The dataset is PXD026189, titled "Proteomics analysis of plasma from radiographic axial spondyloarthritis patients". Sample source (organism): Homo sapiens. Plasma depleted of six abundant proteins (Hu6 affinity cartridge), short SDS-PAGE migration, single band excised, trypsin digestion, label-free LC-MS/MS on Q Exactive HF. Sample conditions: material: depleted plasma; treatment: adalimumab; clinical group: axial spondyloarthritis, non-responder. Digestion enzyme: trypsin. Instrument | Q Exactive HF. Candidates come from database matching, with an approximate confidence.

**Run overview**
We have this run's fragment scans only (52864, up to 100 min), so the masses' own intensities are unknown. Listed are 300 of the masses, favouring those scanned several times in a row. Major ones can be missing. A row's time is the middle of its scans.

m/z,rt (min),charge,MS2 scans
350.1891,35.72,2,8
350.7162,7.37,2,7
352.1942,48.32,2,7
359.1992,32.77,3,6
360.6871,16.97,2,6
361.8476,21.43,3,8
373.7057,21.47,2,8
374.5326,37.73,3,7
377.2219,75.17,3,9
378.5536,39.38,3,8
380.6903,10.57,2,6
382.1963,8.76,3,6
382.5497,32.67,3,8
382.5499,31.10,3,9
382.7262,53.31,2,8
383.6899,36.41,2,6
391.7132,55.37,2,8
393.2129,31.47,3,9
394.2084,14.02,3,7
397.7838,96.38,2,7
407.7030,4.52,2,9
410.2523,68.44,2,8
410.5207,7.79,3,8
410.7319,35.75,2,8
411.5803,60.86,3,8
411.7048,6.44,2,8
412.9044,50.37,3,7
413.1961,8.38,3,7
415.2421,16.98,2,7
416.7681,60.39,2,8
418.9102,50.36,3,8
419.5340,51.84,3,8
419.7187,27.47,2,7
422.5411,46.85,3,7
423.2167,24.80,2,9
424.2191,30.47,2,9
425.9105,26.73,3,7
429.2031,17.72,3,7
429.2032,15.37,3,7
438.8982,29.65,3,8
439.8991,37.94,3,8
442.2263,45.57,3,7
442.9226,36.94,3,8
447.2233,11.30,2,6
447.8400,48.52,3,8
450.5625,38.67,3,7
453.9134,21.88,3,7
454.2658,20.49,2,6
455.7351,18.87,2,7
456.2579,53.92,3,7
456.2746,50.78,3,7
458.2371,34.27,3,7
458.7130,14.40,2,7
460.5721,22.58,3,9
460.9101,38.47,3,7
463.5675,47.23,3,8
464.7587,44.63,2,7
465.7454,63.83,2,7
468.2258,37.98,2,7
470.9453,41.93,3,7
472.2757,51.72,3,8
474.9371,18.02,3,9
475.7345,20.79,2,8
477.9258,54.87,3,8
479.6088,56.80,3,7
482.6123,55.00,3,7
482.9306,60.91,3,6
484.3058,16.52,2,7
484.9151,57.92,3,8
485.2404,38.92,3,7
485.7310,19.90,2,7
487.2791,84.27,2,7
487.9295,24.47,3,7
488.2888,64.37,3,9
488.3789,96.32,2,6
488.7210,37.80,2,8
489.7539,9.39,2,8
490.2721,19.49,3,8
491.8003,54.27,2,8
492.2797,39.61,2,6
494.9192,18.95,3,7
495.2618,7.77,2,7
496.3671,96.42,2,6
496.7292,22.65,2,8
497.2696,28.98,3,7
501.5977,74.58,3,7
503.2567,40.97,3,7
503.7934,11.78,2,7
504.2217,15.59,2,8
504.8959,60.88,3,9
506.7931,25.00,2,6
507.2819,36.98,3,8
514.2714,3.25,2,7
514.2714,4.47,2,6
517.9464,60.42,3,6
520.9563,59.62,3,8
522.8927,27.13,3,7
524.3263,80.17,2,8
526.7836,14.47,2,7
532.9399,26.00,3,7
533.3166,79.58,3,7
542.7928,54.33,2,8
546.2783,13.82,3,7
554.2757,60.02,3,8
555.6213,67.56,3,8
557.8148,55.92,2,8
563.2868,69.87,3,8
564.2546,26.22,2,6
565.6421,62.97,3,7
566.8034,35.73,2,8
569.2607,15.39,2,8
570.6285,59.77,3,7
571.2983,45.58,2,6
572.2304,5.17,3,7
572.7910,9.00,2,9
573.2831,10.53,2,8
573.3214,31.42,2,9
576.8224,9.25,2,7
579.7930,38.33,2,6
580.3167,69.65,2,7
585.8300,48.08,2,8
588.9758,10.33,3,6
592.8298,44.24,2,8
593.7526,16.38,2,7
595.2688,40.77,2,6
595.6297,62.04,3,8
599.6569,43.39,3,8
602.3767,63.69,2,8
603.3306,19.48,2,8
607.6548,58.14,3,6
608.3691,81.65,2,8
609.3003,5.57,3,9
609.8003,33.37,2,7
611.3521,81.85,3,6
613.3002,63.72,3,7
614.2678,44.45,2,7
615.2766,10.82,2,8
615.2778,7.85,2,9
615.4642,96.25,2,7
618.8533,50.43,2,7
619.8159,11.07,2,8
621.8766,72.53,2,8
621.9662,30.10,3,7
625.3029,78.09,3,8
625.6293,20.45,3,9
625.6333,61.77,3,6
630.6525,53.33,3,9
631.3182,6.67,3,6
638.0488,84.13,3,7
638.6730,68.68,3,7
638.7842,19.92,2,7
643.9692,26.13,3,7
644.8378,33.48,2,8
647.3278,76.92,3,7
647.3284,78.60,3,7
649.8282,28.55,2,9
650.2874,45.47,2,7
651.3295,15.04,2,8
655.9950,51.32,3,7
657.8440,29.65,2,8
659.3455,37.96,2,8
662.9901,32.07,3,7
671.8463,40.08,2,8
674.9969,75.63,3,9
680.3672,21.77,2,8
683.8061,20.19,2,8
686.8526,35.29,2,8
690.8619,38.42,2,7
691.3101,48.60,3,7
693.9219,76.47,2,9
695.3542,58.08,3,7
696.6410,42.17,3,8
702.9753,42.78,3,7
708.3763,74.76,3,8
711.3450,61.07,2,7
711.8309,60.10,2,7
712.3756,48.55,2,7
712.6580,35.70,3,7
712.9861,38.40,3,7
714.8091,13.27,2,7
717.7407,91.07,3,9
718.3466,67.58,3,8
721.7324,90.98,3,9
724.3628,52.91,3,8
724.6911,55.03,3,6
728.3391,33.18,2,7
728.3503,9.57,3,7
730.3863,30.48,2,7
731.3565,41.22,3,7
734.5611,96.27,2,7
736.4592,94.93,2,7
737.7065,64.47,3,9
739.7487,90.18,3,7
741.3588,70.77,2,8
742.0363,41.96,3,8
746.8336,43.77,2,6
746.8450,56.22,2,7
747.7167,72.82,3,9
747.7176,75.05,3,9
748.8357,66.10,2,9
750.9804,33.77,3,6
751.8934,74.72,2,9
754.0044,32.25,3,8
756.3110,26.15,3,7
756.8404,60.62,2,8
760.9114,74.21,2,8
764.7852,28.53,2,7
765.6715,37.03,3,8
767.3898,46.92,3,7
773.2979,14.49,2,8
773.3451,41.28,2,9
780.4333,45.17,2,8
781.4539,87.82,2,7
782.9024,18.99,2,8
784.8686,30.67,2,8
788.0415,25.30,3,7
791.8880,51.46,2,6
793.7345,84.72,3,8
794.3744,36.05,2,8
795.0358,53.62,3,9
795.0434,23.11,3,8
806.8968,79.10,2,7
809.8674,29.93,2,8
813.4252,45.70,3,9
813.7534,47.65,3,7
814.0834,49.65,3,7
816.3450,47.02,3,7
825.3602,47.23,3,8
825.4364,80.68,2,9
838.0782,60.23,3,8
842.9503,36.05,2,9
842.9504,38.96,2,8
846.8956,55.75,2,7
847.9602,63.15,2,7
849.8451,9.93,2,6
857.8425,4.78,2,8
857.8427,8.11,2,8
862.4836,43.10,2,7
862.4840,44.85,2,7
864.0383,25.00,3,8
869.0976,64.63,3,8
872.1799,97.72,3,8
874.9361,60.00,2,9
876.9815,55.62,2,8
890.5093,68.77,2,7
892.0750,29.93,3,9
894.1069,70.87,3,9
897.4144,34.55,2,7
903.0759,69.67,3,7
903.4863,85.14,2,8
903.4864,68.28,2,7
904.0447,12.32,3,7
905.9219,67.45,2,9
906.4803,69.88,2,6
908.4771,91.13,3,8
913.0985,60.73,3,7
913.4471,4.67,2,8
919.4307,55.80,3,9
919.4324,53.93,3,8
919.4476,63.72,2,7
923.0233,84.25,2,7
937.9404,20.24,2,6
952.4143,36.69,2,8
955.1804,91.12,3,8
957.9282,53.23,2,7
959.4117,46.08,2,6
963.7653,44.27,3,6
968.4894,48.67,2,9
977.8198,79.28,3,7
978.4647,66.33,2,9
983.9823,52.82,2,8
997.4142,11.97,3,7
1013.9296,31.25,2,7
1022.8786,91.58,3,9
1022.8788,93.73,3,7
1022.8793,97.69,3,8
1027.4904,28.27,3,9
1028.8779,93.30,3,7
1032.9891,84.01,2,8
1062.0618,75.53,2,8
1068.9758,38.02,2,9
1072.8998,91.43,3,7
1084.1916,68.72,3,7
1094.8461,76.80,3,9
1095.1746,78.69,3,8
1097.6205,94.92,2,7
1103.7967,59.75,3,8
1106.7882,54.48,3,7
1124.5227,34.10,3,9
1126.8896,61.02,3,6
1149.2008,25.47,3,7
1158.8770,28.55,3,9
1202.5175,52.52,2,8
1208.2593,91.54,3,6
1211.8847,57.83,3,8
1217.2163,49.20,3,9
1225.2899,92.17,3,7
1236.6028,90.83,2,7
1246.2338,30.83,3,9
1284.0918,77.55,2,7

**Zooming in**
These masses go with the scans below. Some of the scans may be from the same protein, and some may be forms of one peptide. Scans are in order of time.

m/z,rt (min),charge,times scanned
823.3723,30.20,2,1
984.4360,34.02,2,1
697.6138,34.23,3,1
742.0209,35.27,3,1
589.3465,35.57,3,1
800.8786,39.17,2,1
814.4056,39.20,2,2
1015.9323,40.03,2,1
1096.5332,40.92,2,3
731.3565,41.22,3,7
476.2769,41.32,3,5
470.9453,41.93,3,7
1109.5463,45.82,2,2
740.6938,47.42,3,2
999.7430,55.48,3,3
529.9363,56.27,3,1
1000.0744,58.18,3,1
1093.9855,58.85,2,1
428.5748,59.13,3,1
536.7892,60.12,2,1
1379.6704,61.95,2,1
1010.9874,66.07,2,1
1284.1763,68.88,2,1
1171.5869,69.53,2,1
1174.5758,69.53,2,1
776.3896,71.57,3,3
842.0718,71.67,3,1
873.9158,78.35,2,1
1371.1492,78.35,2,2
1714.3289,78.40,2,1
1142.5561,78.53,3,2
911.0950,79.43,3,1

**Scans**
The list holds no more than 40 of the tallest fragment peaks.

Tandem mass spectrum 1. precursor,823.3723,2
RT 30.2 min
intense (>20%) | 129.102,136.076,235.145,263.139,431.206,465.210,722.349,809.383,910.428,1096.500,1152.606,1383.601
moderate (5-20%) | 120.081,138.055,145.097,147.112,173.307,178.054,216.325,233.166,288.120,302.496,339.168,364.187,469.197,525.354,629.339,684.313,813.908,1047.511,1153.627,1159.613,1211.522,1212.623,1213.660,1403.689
Top hit: YVTADGETSGSITC[+57.0215]GK [99%]
Protein: Complement factor H (CFH, P08603)
Fragment ions: 129.10 = y1-H2O, 136.08 = immonium Y, 147.11 = y1, 235.15 = a2, 263.14 = b2, 288.12 = TAD internal, 364.19 = b3, 465.21 = y4, 722.35 = y7, 809.38 = y8, 910.43 = y9, 1096.50 = y11, 1211.52 = y12, 1383.60 = y14

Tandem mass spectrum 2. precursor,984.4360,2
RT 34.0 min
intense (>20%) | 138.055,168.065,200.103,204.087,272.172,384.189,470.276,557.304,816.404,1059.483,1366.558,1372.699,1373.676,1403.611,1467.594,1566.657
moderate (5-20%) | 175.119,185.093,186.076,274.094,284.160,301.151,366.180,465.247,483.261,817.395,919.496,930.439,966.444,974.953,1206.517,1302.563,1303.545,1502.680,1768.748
Top hit: AQTTVTC[+57.0215]M[+15.9949]ENGW[+15.9949]SPTPR [75%] or something unlisted [25%]
Protein: Complement factor H (CFH, P08603), if the peptide is right
Fragment ions: 175.12 = y1, 185.09 = SP internal, 200.10 = b2, 272.17 = y2, 301.15 = b3, 384.19 = b4-H2O, 470.28 = y4, 483.26 = b5-H2O, 557.30 = y5, 816.40 = y7, 930.44 = y8, 1059.48 = y9, 1206.52 = y10, 1366.56 = y11, 1467.59 = y12, 1566.66 = y13, 1768.75 = y15

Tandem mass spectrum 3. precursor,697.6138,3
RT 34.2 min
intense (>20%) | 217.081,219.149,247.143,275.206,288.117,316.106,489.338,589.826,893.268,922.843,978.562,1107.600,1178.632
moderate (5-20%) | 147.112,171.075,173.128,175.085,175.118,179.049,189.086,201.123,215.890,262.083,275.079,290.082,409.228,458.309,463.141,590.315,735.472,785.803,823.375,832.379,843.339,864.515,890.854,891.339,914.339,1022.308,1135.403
Top hit: FVC[+57.0215]NSGYKIEGDEEM[+15.9949]HC[+57.0215] [99%]
Protein: Complement factor H (CFH, P08603)
Fragment ions: 179.05 = y1, 219.15 = a2, 247.14 = b2, 316.11 = y2, 463.14 = y3, 785.80 = y13++, 893.27 = y7, 914.34 = y15-NH3++, 922.84 = y15++, 1022.31 = y8, 1135.40 = y9

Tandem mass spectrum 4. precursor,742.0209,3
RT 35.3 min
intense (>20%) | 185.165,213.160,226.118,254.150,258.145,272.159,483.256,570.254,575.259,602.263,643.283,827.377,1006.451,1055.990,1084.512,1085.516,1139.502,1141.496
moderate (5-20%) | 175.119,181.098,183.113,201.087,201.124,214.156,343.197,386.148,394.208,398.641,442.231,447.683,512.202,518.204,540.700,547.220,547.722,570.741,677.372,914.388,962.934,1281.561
Top hit: IVSSAM[+31.9898]EPDREYHFGQAVR [35%] or something unlisted [65%]
Protein: Complement factor H (CFH, P08603), if the peptide is right
Fragment ions: 175.12 = y1, 185.17 = a2, 213.16 = b2, 677.37 = y6, 962.93 = y16++, 1006.45 = y17++, 1055.99 = y18++

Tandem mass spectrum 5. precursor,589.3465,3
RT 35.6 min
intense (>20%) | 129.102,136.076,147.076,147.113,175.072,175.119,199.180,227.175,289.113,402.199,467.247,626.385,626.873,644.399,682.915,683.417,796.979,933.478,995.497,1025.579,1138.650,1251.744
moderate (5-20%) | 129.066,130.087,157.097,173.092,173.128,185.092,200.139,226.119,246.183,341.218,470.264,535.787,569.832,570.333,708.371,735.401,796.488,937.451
Top hit: SSNLIILEEHLKNKK [99%]
Protein: Complement factor H (CFH, P08603)
Fragment ions: 129.10 = y1-H2O, 130.09 = y1-NH3, 147.08 = a2, 147.11 = y1, 175.07 = b2, 289.11 = b3, 341.22 = NLI internal, 402.20 = b4, 569.83 = y9++, 570.33 = y9++ isotope, 626.39 = y10++, 682.92 = y11++, 683.42 = y11++ isotope, 796.49 = y13++, 1025.58 = y8, 1138.65 = y9, 1251.74 = y10

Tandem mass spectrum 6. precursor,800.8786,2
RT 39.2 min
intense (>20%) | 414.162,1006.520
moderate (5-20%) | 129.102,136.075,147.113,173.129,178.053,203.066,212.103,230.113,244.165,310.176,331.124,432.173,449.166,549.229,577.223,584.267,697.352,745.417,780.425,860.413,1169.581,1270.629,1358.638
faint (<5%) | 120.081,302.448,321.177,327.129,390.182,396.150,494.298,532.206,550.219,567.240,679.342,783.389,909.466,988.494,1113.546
Top hit: SDQTYPEGTQAIYK [99%]
Protein: Complement factor H (CFH, P08603)
Fragment ions: 129.10 = y1-H2O, 136.08 = immonium Y, 147.11 = y1, 203.07 = b2, 212.10 = QT-H2O internal, 230.11 = QT internal, 310.18 = y2, 331.12 = b3, 414.16 = b4-H2O, 432.17 = b4, 494.30 = y4, 577.22 = b5-H2O, 584.27 = PEGTQA internal, 780.43 = y7, 909.47 = y8, 1006.52 = y9, 1169.58 = y10, 1270.63 = y11

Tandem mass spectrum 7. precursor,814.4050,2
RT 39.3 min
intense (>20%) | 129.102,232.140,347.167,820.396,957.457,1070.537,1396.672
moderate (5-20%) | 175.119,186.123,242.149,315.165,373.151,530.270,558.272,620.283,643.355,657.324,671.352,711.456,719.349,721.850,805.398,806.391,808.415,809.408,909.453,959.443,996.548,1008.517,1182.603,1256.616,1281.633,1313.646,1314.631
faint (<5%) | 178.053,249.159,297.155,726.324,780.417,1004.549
Top hit: GKEGWIHTVC[+57.0215]IN[+0.9840]GR [99%]
Protein: Complement factor H (CFH, P08603)
Fragment ions: 175.12 = y1, 186.12 = b2, 232.14 = y2, 297.16 = b3-H2O, 315.17 = b3, 347.17 = y3, 373.15 = EGW internal, 530.27 = a5, 558.27 = b5, 620.28 = y5, 643.36 = a6, 657.32 = y11++, 671.35 = b6, 719.35 = y6, 721.85 = y12++, 780.42 = a7, 805.40 = precursor-H2O++, 808.42 = b7, 820.40 = y7, 909.45 = b8, 957.46 = y8, 1008.52 = b9, 1070.54 = y9, 1256.62 = y10, 1281.63 = b11, 1313.65 = y11, 1396.67 = b12

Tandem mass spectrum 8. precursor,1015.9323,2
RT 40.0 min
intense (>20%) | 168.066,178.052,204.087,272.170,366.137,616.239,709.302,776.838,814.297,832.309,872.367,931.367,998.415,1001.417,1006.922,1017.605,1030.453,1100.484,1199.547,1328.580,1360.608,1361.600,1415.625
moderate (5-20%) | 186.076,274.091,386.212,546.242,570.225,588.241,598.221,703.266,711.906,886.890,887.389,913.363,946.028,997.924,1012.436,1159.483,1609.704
Top hit: EEYGHSEVVEYYC[+57.0215]NPR [99%]
Protein: Complement factor H (CFH, P08603)
Fragment ions: 272.17 = y2, 386.21 = y3, 546.24 = y4, 588.24 = a5, 598.22 = b5-H2O, 616.24 = b5, 703.27 = b6, 709.30 = y5, 776.84 = y12++, 814.30 = b7-H2O, 832.31 = b7, 872.37 = y6, 886.89 = y14++, 887.39 = y14++ isotope, 913.36 = b8-H2O, 931.37 = b8, 1001.42 = y7, 1006.92 = precursor-H2O++, 1012.44 = b9-H2O, 1030.45 = b9, 1100.48 = y8, 1159.48 = b10, 1199.55 = y9, 1328.58 = y10, 1415.63 = y11, 1609.70 = y13

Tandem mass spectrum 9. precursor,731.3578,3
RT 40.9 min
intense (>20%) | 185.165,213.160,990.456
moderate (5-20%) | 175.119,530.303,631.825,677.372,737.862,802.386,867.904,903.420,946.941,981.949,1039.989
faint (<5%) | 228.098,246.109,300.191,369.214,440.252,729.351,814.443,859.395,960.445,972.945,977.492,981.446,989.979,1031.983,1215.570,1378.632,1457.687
Top hit: IVSSAMEPDREYHFGQAVR [99%]
Protein: Complement factor H (CFH, P08603)
Fragment ions: 175.12 = y1, 185.17 = a2, 213.16 = b2, 228.10 = SSA-H2O internal, 246.11 = SSA internal, 300.19 = b3, 369.21 = b4-H2O, 440.25 = b5-H2O, 530.30 = y5, 631.83 = y10++, 677.37 = y6, 729.35 = y12-NH3++, 737.86 = y12++, 802.39 = y13++, 859.40 = y14-NH3++, 867.90 = y14++, 903.42 = y15++, 946.94 = y16++, 977.49 = y8, 981.45 = y17-H2O++, 981.95 = y17-NH3++, 990.46 = y17++, 1039.99 = y18++, 1215.57 = b11, 1378.63 = b12, 1457.69 = y12-NH3

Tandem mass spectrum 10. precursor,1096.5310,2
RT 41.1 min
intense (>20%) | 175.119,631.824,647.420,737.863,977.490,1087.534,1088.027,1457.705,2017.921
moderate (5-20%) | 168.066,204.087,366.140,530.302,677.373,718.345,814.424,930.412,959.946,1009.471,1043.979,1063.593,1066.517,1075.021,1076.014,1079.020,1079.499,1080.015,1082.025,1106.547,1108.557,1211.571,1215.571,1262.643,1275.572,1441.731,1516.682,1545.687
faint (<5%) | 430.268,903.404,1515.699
Same neutral mass as scan 9, at another charge and at about the same time. Shared peaks include scan 9's b11, y1, y5, y6, y8, y10++ and y12++.
Top hit: IVSSAMEPDREYHFGQAVR [99%]
Protein: Complement factor H (CFH, P08603)
Fragment ions: 175.12 = y1, 530.30 = y5, 631.82 = y10++, 677.37 = y6, 718.35 = b7, 737.86 = y12++, 814.42 = y7, 930.41 = b9, 959.95 = b17++, 977.49 = y8, 1009.47 = b18++, 1087.53 = precursor-H2O++, 1088.03 = precursor-NH3++, 1106.55 = y9, 1215.57 = b11, 1262.64 = y10, 1457.71 = y12-NH3, 1515.70 = b13, 2017.92 = b18

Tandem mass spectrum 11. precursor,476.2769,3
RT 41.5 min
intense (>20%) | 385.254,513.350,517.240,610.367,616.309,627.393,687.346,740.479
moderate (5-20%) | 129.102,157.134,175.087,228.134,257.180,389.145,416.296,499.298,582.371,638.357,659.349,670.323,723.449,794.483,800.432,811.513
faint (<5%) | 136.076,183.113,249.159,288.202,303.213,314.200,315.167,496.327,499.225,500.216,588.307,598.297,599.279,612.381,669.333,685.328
Top hit: KGEW[+15.9949]VALNPLRK [90%]
Protein: Complement factor H (CFH, P08603)
Fragment ions: 129.10 = y1-H2O, 228.13 = LN internal, 257.18 = y4++, 303.21 = y2, 314.20 = y5++, 315.17 = b3, 389.15 = GEW[+15.9949] internal, 416.30 = y3, 496.33 = y4-NH3, 499.23 = b4-H2O, 500.22 = b4-NH3, 513.35 = y4, 517.24 = b4, 598.30 = b5-H2O, 599.28 = b5-NH3, 610.37 = y5-NH3, 616.31 = b5, 627.39 = y5, 659.35 = a6, 669.33 = b6-H2O, 670.32 = b6-NH3, 687.35 = b6, 723.45 = y6-NH3, 740.48 = y6, 794.48 = y7-NH3, 800.43 = b7, 811.51 = y7

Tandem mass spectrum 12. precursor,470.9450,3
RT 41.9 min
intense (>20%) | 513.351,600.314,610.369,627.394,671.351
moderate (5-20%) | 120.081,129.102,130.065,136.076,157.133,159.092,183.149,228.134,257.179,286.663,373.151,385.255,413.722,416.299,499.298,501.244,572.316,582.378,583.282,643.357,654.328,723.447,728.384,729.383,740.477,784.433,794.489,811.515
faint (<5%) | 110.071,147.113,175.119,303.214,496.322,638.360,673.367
Against scan 11, this peptide measures about 16.00 Da lighter. Recurring here: that scan's y2, y3, y4, y4++, y5, y6 and y7. Moved by the same mass: that scan's b4 to 501.24, b5 to 600.31, b6 to 671.35, b7 to 784.43.
Top hit: KGEWVALNPLRK [99%]
Protein: Complement factor H (CFH, P08603)
Fragment ions: 129.10 = y1-H2O, 147.11 = y1, 159.09 = immonium W, 228.13 = LN internal, 257.18 = y4++, 303.21 = y2, 373.15 = GEW internal, 416.30 = y3, 496.32 = y4-NH3, 501.24 = b4, 513.35 = y4, 572.32 = a5, 583.28 = b5-NH3, 600.31 = b5, 610.37 = y5-NH3, 627.39 = y5, 643.36 = a6, 654.33 = b6-NH3, 671.35 = b6, 723.45 = y6-NH3, 740.48 = y6, 784.43 = b7, 794.49 = y7-NH3, 811.52 = y7

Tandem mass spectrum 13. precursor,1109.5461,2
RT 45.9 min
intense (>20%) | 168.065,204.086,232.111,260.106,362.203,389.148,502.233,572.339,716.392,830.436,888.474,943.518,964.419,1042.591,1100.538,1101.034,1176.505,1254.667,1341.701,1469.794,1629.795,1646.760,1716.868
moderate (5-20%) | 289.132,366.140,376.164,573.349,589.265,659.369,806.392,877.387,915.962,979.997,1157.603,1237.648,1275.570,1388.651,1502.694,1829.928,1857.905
Top hit: C[+57.0215]VEISC[+57.0215]KSPDVINGSPISQK [99%]
Protein: Complement factor H (CFH, P08603)
Fragment ions: 232.11 = a2, 260.11 = b2, 289.13 = C[+57.0215]K internal, 362.20 = y3, 376.16 = SC[+57.0215]K internal, 389.15 = b3, 502.23 = b4, 572.34 = y5, 589.27 = b5, 659.37 = y6, 716.39 = y7, 830.44 = y8, 877.39 = b7, 943.52 = y9, 964.42 = b8, 980.00 = y18++, 1042.59 = y10, 1100.54 = precursor-H2O++, 1101.03 = precursor-NH3++, 1157.60 = y11, 1176.51 = b10, 1237.65 = y12-NH3, 1254.67 = y12, 1275.57 = b11, 1341.70 = y13, 1388.65 = b12, 1469.79 = y14, 1502.69 = b13, 1646.76 = b15, 1716.87 = y16, 1829.93 = y17

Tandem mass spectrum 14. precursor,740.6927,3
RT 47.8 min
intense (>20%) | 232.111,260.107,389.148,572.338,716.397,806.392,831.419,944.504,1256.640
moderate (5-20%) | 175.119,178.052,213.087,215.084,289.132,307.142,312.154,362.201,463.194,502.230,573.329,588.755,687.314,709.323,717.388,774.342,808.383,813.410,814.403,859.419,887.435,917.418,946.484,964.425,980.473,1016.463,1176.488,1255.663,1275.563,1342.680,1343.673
Top hit: C[+57.0215]VEISC[+57.0215]KSPDVIN[+0.9840]GSPISQK as its M+1 isotope [90%]
Protein: Complement factor H (CFH, P08603)
Fragment ions: 213.09 = PD internal, 232.11 = a2, 260.11 = b2, 289.13 = C[+57.0215]K internal, 312.15 = PDV internal, 362.20 = y3, 389.15 = b3, 463.19 = SC[+57.0215]KS internal, 502.23 = b4, 572.34 = y5, 588.76 = b10++, 716.40 = y7, 813.41 = y8-H2O, 814.40 = y8-NH3, 831.42 = y8, 859.42 = y16++, 944.50 = y9, 964.43 = b8, 980.47 = y18++, 1176.49 = b10, 1255.66 = y12, 1275.56 = b11, 1342.68 = y13, 1343.67 = y13 isotope

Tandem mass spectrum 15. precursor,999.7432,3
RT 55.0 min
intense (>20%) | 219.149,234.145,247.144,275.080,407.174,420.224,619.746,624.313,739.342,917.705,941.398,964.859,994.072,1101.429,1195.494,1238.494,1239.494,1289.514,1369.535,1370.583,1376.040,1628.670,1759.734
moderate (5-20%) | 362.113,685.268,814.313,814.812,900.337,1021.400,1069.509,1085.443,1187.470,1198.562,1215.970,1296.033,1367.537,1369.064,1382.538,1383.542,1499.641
Relative to scan 3, this peptide measures about 906.39 Da heavier. Recurring here: scan 3's b2. Shifted by that mass, divided by the ion's charge: that scan's y3 to 1369.54 (y11 here), y15++ to 1376.04 (y23++ here).
Top hit: FVC[+57.0215]NSGYKIEGDEEMHC[+57.0215]SDDGFWSK [99%]
Protein: Complement factor H (CFH, P08603)
Fragment ions: 219.15 = a2, 234.15 = y2, 247.14 = b2, 275.08 = C[+57.0215]N internal, 362.11 = C[+57.0215]NS internal, 407.17 = b3, 420.22 = y3, 619.75 = y10++, 624.31 = y5, 685.27 = y11++, 739.34 = y6, 814.31 = y13++, 814.81 = y13++ isotope, 900.34 = y15++, 941.40 = y8, 964.86 = y16++, 994.07 = precursor-NH3+++, 1021.40 = y17++, 1069.51 = b9, 1085.44 = y18++, 1101.43 = y9, 1187.47 = b20++, 1195.49 = y20++, 1198.56 = b10, 1215.97 = b21++, 1238.49 = y10, 1239.49 = y10 isotope, 1289.51 = b22++, 1296.03 = y22++, 1367.54 = y23-NH3++, 1369.54 = y11, 1370.58 = b12, 1376.04 = y23++, 1382.54 = b23++, 1499.64 = b13, 1628.67 = b14, 1759.73 = b15

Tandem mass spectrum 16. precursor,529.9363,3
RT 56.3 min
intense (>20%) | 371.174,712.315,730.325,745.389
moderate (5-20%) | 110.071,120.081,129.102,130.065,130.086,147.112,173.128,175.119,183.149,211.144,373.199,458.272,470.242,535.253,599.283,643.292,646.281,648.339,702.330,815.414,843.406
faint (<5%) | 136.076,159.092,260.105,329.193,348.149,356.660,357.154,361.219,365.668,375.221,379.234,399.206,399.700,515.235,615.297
Top hit: DGRWQSIPLC[+57.0215]VEK [99%]
Protein: Complement factor H (CFH, P08603)
Fragment ions: 129.10 = y1-H2O, 130.09 = y1-NH3, 147.11 = y1, 159.09 = immonium W, 183.15 = IP-CO internal, 211.14 = IP internal, 260.11 = C[+57.0215]V internal, 356.66 = b6-H2O++, 357.15 = b6-NH3++, 365.67 = b6++, 371.17 = PLC[+57.0215] internal, 373.20 = y6++, 375.22 = y3, 470.24 = PLC[+57.0215]V internal, 515.24 = b4, 535.25 = y4, 599.28 = PLC[+57.0215]VE internal, 615.30 = a5, 643.29 = b5, 648.34 = y5, 702.33 = a6, 712.32 = b6-H2O, 730.33 = b6, 745.39 = y6, 815.41 = a7, 843.41 = b7

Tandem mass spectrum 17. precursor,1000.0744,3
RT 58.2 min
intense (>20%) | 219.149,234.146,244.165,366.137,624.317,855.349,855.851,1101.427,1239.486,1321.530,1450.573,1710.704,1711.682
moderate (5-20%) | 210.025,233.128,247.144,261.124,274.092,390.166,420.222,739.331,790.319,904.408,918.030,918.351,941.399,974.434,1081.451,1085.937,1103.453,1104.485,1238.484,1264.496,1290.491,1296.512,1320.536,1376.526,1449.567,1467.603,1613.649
Top hit: unassigned

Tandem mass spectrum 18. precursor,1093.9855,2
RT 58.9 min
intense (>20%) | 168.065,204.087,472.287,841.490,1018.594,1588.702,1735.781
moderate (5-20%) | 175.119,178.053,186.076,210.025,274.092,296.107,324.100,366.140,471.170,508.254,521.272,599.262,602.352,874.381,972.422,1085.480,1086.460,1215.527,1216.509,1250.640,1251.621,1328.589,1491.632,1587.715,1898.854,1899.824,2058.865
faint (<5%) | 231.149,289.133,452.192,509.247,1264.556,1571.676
Top hit: KC[+57.0215]YFPYLENGYNQ[+0.9840]NYGR [70%] or KC[+57.0215]YFPYLENGYN[+0.9840]QNYGR [20%] or KC[+57.0215]YFPYLEN[+0.9840]GYNQNYGR [5%]
These differ only in where the modification sits.
Protein: Complement factor H (CFH, P08603) (or a close relative)
Fragment ions for the leading candidate: 175.12 = y1, 289.13 = b2, 296.11 = C[+57.0215]Y-CO internal, 324.10 = C[+57.0215]Y internal, 452.19 = b3, 471.17 = C[+57.0215]YF internal, 509.25 = y4, 521.27 = FPYL internal, 599.26 = b4, 972.42 = y8, 1085.48 = precursor-NH3++, 1086.46 = y9, 1328.59 = y11, 1491.63 = y12, 1571.68 = y13-NH3, 1588.70 = y13, 1735.78 = y14, 1898.85 = y15, 2058.87 = y16

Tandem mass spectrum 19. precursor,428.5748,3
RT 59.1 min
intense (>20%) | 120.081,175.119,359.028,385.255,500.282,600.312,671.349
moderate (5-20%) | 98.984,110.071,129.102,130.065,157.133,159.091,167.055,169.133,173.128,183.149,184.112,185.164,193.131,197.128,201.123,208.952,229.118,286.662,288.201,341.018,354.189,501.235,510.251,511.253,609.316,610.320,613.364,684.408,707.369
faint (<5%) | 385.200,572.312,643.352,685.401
Relative to scan 12, the neutral mass is about 127.11 Da lighter. The peaks in common include scan 12's b5 and b6. Shifted by that mass: that scan's y5 to 500.28 (y4 here), y6 to 613.36 (y5 here), y7 to 684.41 (y6 here).
Top hit: KGEWVALN[+0.9840]PLR [99%]
Protein: Complement factor H (CFH, P08603)
Fragment ions: 159.09 = immonium W, 175.12 = y1, 193.13 = y3++, 201.12 = LN[+0.9840]-CO internal, 229.12 = LN[+0.9840] internal, 288.20 = y2, 385.26 = y3, 500.28 = y4, 600.31 = b5, 613.36 = y5, 643.35 = a6, 671.35 = b6, 684.41 = y6

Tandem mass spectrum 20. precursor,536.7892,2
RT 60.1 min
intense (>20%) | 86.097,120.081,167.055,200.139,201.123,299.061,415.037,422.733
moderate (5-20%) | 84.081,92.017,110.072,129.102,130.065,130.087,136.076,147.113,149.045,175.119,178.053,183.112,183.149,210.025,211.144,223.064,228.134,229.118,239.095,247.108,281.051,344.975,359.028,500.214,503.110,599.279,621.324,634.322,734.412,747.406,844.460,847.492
Top hit: DIPIC[+57.0215]EVVK [99%]
Protein: Complement factor H (CFH, P08603)
Fragment ions: 84.08 = immonium K-NH3, 86.10 = immonium L/I, 129.10 = y1-H2O, 130.09 = y1-NH3, 147.11 = y1, 201.12 = a2, 229.12 = b2, 422.73 = y7++, 500.21 = PIC[+57.0215]E internal, 634.32 = y5, 747.41 = y6, 844.46 = y7

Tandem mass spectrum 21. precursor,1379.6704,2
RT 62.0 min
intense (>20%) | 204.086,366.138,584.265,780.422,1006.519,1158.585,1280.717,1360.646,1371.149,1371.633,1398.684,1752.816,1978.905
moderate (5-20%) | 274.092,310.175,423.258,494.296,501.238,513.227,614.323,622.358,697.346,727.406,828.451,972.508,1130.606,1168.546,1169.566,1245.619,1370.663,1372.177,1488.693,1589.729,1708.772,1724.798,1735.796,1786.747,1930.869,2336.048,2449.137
Relative to scan 6, this peptide measures about 1157.58 Da heavier. Recurring here: scan 6's y2, y4, y7, y9 and y10. Moved by the same mass: scan 6's b2 to 1360.65 (b12 here), b3 to 1488.69 (b13 here), b4 to 1589.73 (b14 here).
Top hit: RNTEILTGSWSDQTYPEGTQAIYK [99%]
Protein: Complement factor H (CFH, P08603)
Fragment ions: 310.18 = y2, 423.26 = y3, 494.30 = y4, 501.24 = b4, 513.23 = PEGTQ internal, 584.27 = PEGTQA internal, 614.32 = b5, 622.36 = y5, 727.41 = b6, 780.42 = y7, 828.45 = b7, 972.51 = b9, 1006.52 = y9, 1158.59 = b10, 1168.55 = b21++, 1169.57 = y10, 1245.62 = b11, 1360.65 = b12, 1370.66 = precursor-H2O++, 1371.15 = precursor-NH3++, 1398.68 = y12, 1488.69 = b13, 1589.73 = b14, 1735.80 = b15-NH3, 1752.82 = b15, 1930.87 = y17, 1978.91 = b17, 2336.05 = b21, 2449.14 = b22

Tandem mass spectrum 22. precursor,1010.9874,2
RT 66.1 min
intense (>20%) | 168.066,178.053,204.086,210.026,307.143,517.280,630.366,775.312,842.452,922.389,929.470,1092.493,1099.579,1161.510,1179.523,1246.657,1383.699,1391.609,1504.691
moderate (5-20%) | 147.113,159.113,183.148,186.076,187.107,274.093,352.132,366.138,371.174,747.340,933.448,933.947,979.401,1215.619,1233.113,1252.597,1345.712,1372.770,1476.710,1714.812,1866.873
Top hit: SVQC[+57.0215]YHFGLSPDLPIC[+57.0215]K [99%]
Protein: Complement factor H (CFH, P08603)
Fragment ions: 147.11 = y1, 159.11 = a2, 187.11 = b2, 307.14 = y2, 371.17 = PIC[+57.0215] internal, 517.28 = y4, 630.37 = y5, 775.31 = b6, 842.45 = y7, 922.39 = b7, 929.47 = y8, 979.40 = b8, 1092.49 = b9, 1099.58 = y10, 1161.51 = b10-H2O, 1179.52 = b10, 1246.66 = y11, 1383.70 = y12, 1391.61 = b12, 1504.69 = b13, 1714.81 = b15

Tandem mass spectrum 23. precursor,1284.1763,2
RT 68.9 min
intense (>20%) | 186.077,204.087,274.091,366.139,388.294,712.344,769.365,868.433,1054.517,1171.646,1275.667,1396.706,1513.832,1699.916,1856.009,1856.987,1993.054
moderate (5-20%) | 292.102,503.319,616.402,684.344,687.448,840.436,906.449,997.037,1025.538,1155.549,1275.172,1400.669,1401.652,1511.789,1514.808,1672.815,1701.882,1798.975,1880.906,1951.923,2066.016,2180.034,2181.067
Top hit: SITC[+57.0215]IHGVWTQLPQC[+57.0215]VAIDKLK [99%]
Protein: Complement factor H (CFH, P08603)
Fragment ions: 388.29 = y3, 503.32 = y4, 616.40 = y5, 684.34 = a6, 687.45 = y6, 712.34 = b6, 769.37 = b7, 840.44 = a8, 868.43 = b8, 997.04 = y17++, 1054.52 = b9, 1155.55 = b10, 1171.65 = y10, 1275.17 = precursor-H2O++, 1275.67 = precursor-NH3++, 1396.71 = b12, 1513.83 = y13, 1699.92 = y14, 1798.98 = y15, 1856.01 = y16, 1880.91 = b16, 1951.92 = b17, 1993.05 = y17, 2180.03 = b19

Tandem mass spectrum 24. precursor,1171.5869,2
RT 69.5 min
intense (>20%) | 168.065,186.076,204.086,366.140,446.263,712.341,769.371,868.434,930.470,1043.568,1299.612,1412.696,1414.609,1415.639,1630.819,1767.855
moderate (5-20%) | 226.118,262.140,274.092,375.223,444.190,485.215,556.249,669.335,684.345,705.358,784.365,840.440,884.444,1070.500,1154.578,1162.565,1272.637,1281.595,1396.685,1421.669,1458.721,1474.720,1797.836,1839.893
Against scan 23, this peptide measures about 225.18 Da lighter. Shared peaks include scan 23's b6, b7 and b8. Moved by the same mass, divided by the ion's charge: that scan's y14 to 1474.72 (y12 here), y16 to 1630.82 (y14 here), y17++ to 884.44 (y15++ here).
Top hit: SITC[+57.0215]IHGVW[+15.9949]TQLPQC[+57.0215]VAIDK [90%]
Protein: Complement factor H (CFH, P08603)
Fragment ions: 226.12 = PQ internal, 262.14 = y2, 375.22 = y3, 444.19 = b4-H2O, 446.26 = y4, 485.22 = PQC[+57.0215]V internal, 669.34 = PQC[+57.0215]VAI internal, 684.35 = a6, 705.36 = y6, 712.34 = b6, 769.37 = b7, 840.44 = a8, 868.43 = b8, 884.44 = y15++, 930.47 = y8, 1070.50 = b9, 1154.58 = y10-NH3, 1162.57 = precursor-H2O++, 1281.60 = b11-H2O, 1299.61 = b11, 1412.70 = b12, 1474.72 = y12, 1630.82 = y14, 1797.84 = b15

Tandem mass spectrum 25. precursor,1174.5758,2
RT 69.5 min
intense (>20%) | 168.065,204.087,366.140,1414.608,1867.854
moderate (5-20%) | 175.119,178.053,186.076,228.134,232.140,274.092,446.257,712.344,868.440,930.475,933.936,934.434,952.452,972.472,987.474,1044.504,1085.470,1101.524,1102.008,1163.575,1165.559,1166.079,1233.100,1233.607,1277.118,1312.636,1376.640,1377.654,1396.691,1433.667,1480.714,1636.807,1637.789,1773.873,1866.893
Top hit: no reliable match

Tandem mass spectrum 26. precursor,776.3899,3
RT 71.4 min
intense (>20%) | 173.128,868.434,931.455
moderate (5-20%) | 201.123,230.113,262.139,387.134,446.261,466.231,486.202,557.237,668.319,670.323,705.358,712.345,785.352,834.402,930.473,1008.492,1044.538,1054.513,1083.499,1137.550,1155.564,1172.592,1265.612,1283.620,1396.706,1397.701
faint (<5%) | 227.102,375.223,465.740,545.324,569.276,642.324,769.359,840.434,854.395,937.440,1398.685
Relative to scan 24, the neutral mass is about 15.01 Da lighter. The peaks in common include scan 24's b6, b7, b8, y2, y3, y4 and y6.
Top hit: SITC[+57.0215]IHGVWTQLPQ[+0.9840]C[+57.0215]VAIDK [99%]
Protein: Complement factor H (CFH, P08603)
Fragment ions: 173.13 = a2, 201.12 = b2, 227.10 = PQ[+0.9840] internal, 230.11 = TQ internal, 262.14 = y2, 375.22 = y3, 387.13 = PQ[+0.9840]C[+57.0215] internal, 446.26 = y4, 466.23 = y8++, 486.20 = PQ[+0.9840]C[+57.0215]V internal, 545.32 = y5, 557.24 = PQ[+0.9840]C[+57.0215]VA internal, 569.28 = b10-H2O++, 670.32 = PQ[+0.9840]C[+57.0215]VAI internal, 705.36 = y6, 712.35 = b6, 769.36 = b7, 834.40 = y7, 840.43 = a8, 868.43 = b8, 931.46 = y8, 1044.54 = y9, 1054.51 = b9, 1137.55 = b10-H2O, 1155.56 = b10, 1172.59 = y10, 1265.61 = b11-H2O, 1283.62 = b11, 1396.71 = b12, 1397.70 = b12 isotope

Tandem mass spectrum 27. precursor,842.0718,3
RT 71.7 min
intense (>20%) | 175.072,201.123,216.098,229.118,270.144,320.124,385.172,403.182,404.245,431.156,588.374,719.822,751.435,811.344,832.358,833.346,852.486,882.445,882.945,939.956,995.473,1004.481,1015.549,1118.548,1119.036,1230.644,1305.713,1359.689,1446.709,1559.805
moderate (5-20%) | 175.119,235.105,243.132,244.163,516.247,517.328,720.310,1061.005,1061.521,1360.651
Top hit: SSIDIEN[+0.9840]GFISESQYTYALKEK as its M+1 isotope [90%]
Protein: Complement factor H (CFH, P08603)
Fragment ions: 175.07 = b2, 201.12 = SI internal, 216.10 = SQ internal, 229.12 = ID internal, 235.11 = YA internal, 243.13 = IE internal, 270.14 = b3-H2O, 320.12 = N[+0.9840]GF internal, 385.17 = b4-H2O, 403.18 = b4, 404.25 = y3, 517.33 = y4, 588.37 = y5, 751.44 = y6, 852.49 = y7, 882.45 = y15++, 882.95 = y15++ isotope, 939.96 = y16++, 995.47 = y17-H2O++, 1004.48 = y17++, 1015.55 = y8, 1061.01 = y18++, 1118.55 = y19++, 1230.64 = y10, 1359.69 = y11, 1446.71 = y12, 1559.81 = y13

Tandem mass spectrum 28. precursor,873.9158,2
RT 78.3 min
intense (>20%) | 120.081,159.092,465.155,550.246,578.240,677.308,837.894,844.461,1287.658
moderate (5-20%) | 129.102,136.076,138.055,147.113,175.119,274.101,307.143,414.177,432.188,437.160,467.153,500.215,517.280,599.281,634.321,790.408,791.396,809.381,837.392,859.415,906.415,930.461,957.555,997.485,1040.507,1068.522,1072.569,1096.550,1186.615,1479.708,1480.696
Compared with scan 20, the neutral mass is about 674.25 Da heavier. Recurring here: scan 20's y1, y5 and y7.
Top hit: TDGWTNDIPIC[+57.0215]EVVK [90%]
Protein: Complement factor H (CFH, P08603)
Fragment ions: 129.10 = y1-H2O, 147.11 = y1, 159.09 = immonium W, 274.10 = b3, 500.22 = PIC[+57.0215]E internal, 599.28 = PIC[+57.0215]EV internal, 634.32 = y5, 844.46 = y7, 957.56 = y8, 1072.57 = y9, 1186.62 = y10, 1287.66 = y11

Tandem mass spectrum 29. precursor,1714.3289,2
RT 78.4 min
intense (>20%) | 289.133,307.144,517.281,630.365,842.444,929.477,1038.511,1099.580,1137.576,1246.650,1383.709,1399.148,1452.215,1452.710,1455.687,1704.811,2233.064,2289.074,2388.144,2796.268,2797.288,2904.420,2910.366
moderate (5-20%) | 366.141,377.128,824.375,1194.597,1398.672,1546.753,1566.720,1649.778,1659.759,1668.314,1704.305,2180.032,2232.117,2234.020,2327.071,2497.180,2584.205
Top hit: FSC[+57.0215]KPGFTIVGPNSVQC[+57.0215]YHFGLSPDLPIC[+57.0215]K as its M+2 isotope [90%]
Protein: Complement factor H (CFH, P08603)
Fragment ions: 289.13 = y2-H2O, 307.14 = y2, 377.13 = b3-H2O, 517.28 = y4, 630.37 = y5, 824.38 = b7, 842.44 = y7, 929.48 = y8, 1038.51 = b9, 1099.58 = y10, 1137.58 = b10, 1194.60 = b11, 1246.65 = y11, 1383.71 = y12, 1452.22 = y26++, 1452.71 = y26++ isotope, 1704.81 = precursor-NH3++, 2289.07 = y20, 2327.07 = b20, 2388.14 = y21, 2497.18 = b22, 2584.21 = b23, 2796.27 = b25, 2797.29 = b25 isotope

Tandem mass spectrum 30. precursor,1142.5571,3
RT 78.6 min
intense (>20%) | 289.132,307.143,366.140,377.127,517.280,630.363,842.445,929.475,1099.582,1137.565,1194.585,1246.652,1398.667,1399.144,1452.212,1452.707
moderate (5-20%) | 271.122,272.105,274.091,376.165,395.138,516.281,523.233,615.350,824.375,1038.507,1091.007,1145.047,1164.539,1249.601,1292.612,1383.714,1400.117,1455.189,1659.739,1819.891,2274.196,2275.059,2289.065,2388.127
Against scan 22, the neutral mass is about 1404.69 Da heavier. The peaks in common include that scan's y2, y4, y5, y7, y8, y10, y11 and y12.
Top hit: FSC[+57.0215]KPGFTIVGPNSVQC[+57.0215]YHFGLSPDLPIC[+57.0215]K [90%]
Protein: Complement factor H (CFH, P08603)
Fragment ions: 289.13 = y2-H2O, 307.14 = y2, 376.17 = SC[+57.0215]K internal, 377.13 = b3-H2O, 395.14 = b3, 516.28 = PGFTI internal, 517.28 = y4, 523.23 = b4, 615.35 = PGFTIV internal, 630.36 = y5, 824.38 = b7, 842.45 = y7, 929.48 = y8, 1038.51 = b9, 1099.58 = y10, 1137.57 = b10, 1145.05 = y20++, 1246.65 = y11, 1292.61 = b23++, 1383.71 = y12, 1452.21 = y26++, 1452.71 = y26++ isotope, 1455.19 = b26++, 2289.07 = y20, 2388.13 = y21

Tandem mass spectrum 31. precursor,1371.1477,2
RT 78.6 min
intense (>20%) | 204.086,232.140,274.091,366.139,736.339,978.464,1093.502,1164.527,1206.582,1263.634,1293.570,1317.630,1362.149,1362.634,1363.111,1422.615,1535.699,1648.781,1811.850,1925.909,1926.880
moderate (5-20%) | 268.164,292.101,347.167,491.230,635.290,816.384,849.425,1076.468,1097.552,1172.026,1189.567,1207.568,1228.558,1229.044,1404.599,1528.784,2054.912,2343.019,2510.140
Top hit: VSVLC[+57.0215]QENYLIQ[+0.9840]EGEEITC[+57.0215]KDGR [99%]
Protein: Complement factor H (CFH, P08603)
Fragment ions: 232.14 = y2, 268.16 = b3-H2O, 347.17 = y3, 635.29 = y5, 736.34 = y6, 816.38 = b7, 849.43 = y7, 978.46 = y8, 1076.47 = b9-NH3, 1093.50 = b9, 1164.53 = y10, 1172.03 = y19++, 1189.57 = b10-NH3, 1206.58 = b10, 1228.56 = y20++, 1293.57 = y11, 1362.15 = precursor-H2O++, 1362.63 = precursor-NH3++, 1404.60 = y12-H2O, 1422.62 = y12, 1535.70 = y13, 1648.78 = y14, 1811.85 = y15, 1925.91 = y16, 2054.91 = y17, 2343.02 = y19, 2510.14 = b21

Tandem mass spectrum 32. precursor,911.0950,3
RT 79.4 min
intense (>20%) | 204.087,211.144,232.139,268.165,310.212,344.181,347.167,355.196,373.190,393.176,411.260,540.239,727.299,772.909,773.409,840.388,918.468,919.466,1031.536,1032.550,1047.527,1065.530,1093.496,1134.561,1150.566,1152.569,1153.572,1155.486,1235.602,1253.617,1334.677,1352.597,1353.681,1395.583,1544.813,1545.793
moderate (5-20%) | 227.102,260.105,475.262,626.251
Top hit: VSVLC[+57.0215]QENYLIQEGEEITC[+47.9847]KDGR [40%] or something unlisted [60%]
Protein: Complement factor H (CFH, P08603), if the peptide is right
Fragment ions: 232.14 = y2, 268.17 = b3-H2O, 347.17 = y3, 475.26 = y4, 626.25 = y5, 727.30 = y6, 840.39 = y7, 1093.50 = b9, 1155.49 = y10, 1395.58 = y12-NH3

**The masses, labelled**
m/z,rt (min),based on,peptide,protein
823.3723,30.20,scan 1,YVTADGETSGSITC[+57.0215]GK,CFH
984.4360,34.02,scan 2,AQTTVTC[+57.0215]M[+15.9949]ENGW[+15.9949]SPTPR (uncertain),"CFH, if the peptide is right"
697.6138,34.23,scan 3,FVC[+57.0215]NSGYKIEGDEEM[+15.9949]HC[+57.0215],CFH
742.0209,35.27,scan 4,IVSSAM[+31.9898]EPDREYHFGQAVR (only a guess),"CFH, if the peptide is right"
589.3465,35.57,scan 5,SSNLIILEEHLKNKK,CFH
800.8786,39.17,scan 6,SDQTYPEGTQAIYK,CFH
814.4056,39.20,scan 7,GKEGWIHTVC[+57.0215]IN[+0.9840]GR,CFH
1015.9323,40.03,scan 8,EEYGHSEVVEYYC[+57.0215]NPR,CFH
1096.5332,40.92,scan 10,IVSSAMEPDREYHFGQAVR,CFH
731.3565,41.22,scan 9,IVSSAMEPDREYHFGQAVR,CFH
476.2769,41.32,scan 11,KGEW[+15.9949]VALNPLRK,CFH
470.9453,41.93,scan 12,KGEWVALNPLRK,CFH
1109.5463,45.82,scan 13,C[+57.0215]VEISC[+57.0215]KSPDVINGSPISQK,CFH
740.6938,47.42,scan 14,C[+57.0215]VEISC[+57.0215]KSPDVIN[+0.9840]GSPISQK as its M+1 isotope,CFH
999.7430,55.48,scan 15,FVC[+57.0215]NSGYKIEGDEEMHC[+57.0215]SDDGFWSK,CFH
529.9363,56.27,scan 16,DGRWQSIPLC[+57.0215]VEK,CFH
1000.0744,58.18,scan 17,unknown,-
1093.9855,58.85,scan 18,KC[+57.0215]YFPYLENGYNQ[+0.9840]NYGR (site uncertain),CFH (or a close relative)
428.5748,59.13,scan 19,KGEWVALN[+0.9840]PLR,CFH
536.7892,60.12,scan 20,DIPIC[+57.0215]EVVK,CFH
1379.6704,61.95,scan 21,RNTEILTGSWSDQTYPEGTQAIYK,CFH
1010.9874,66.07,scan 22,SVQC[+57.0215]YHFGLSPDLPIC[+57.0215]K,CFH
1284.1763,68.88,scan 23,SITC[+57.0215]IHGVWTQLPQC[+57.0215]VAIDKLK,CFH
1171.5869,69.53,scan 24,SITC[+57.0215]IHGVW[+15.9949]TQLPQC[+57.0215]VAIDK,CFH
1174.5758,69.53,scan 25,unknown,-
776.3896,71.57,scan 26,SITC[+57.0215]IHGVWTQLPQ[+0.9840]C[+57.0215]VAIDK,CFH
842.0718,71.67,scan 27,SSIDIEN[+0.9840]GFISESQYTYALKEK as its M+1 isotope,CFH
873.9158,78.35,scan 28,TDGWTNDIPIC[+57.0215]EVVK,CFH
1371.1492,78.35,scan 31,VSVLC[+57.0215]QENYLIQ[+0.9840]EGEEITC[+57.0215]KDGR,CFH
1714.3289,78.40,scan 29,FSC[+57.0215]KPGFTIVGPNSVQC[+57.0215]YHFGLSPDLPIC[+57.0215]K as its M+2 isotope,CFH
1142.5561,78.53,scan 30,FSC[+57.0215]KPGFTIVGPNSVQC[+57.0215]YHFGLSPDLPIC[+57.0215]K,CFH
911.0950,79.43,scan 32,VSVLC[+57.0215]QENYLIQEGEEITC[+47.9847]KDGR (only a guess),"CFH, if the peptide is right"

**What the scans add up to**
- Scans 1, 3, 5, 6, 7, 8, 9, 10, 11, 12, 13, 14, 15, 16, 18, 19, 20, 21, 22, 23, 24, 26, 27, 28, 29, 30 and 31: 22 peptides of Complement factor H (CFH, P08603). These scans cover residues 28-51, 68-79, 131-145, 157-200, 205-224, 388-404, 451-472, 481-496, 595-624, 647-662, 730-751, 755-769, 783-796 and 835-867 of its 1231 residues. 1 of the peptides could also come from a close relative. Scans 2, 4 and 32 may belong here too.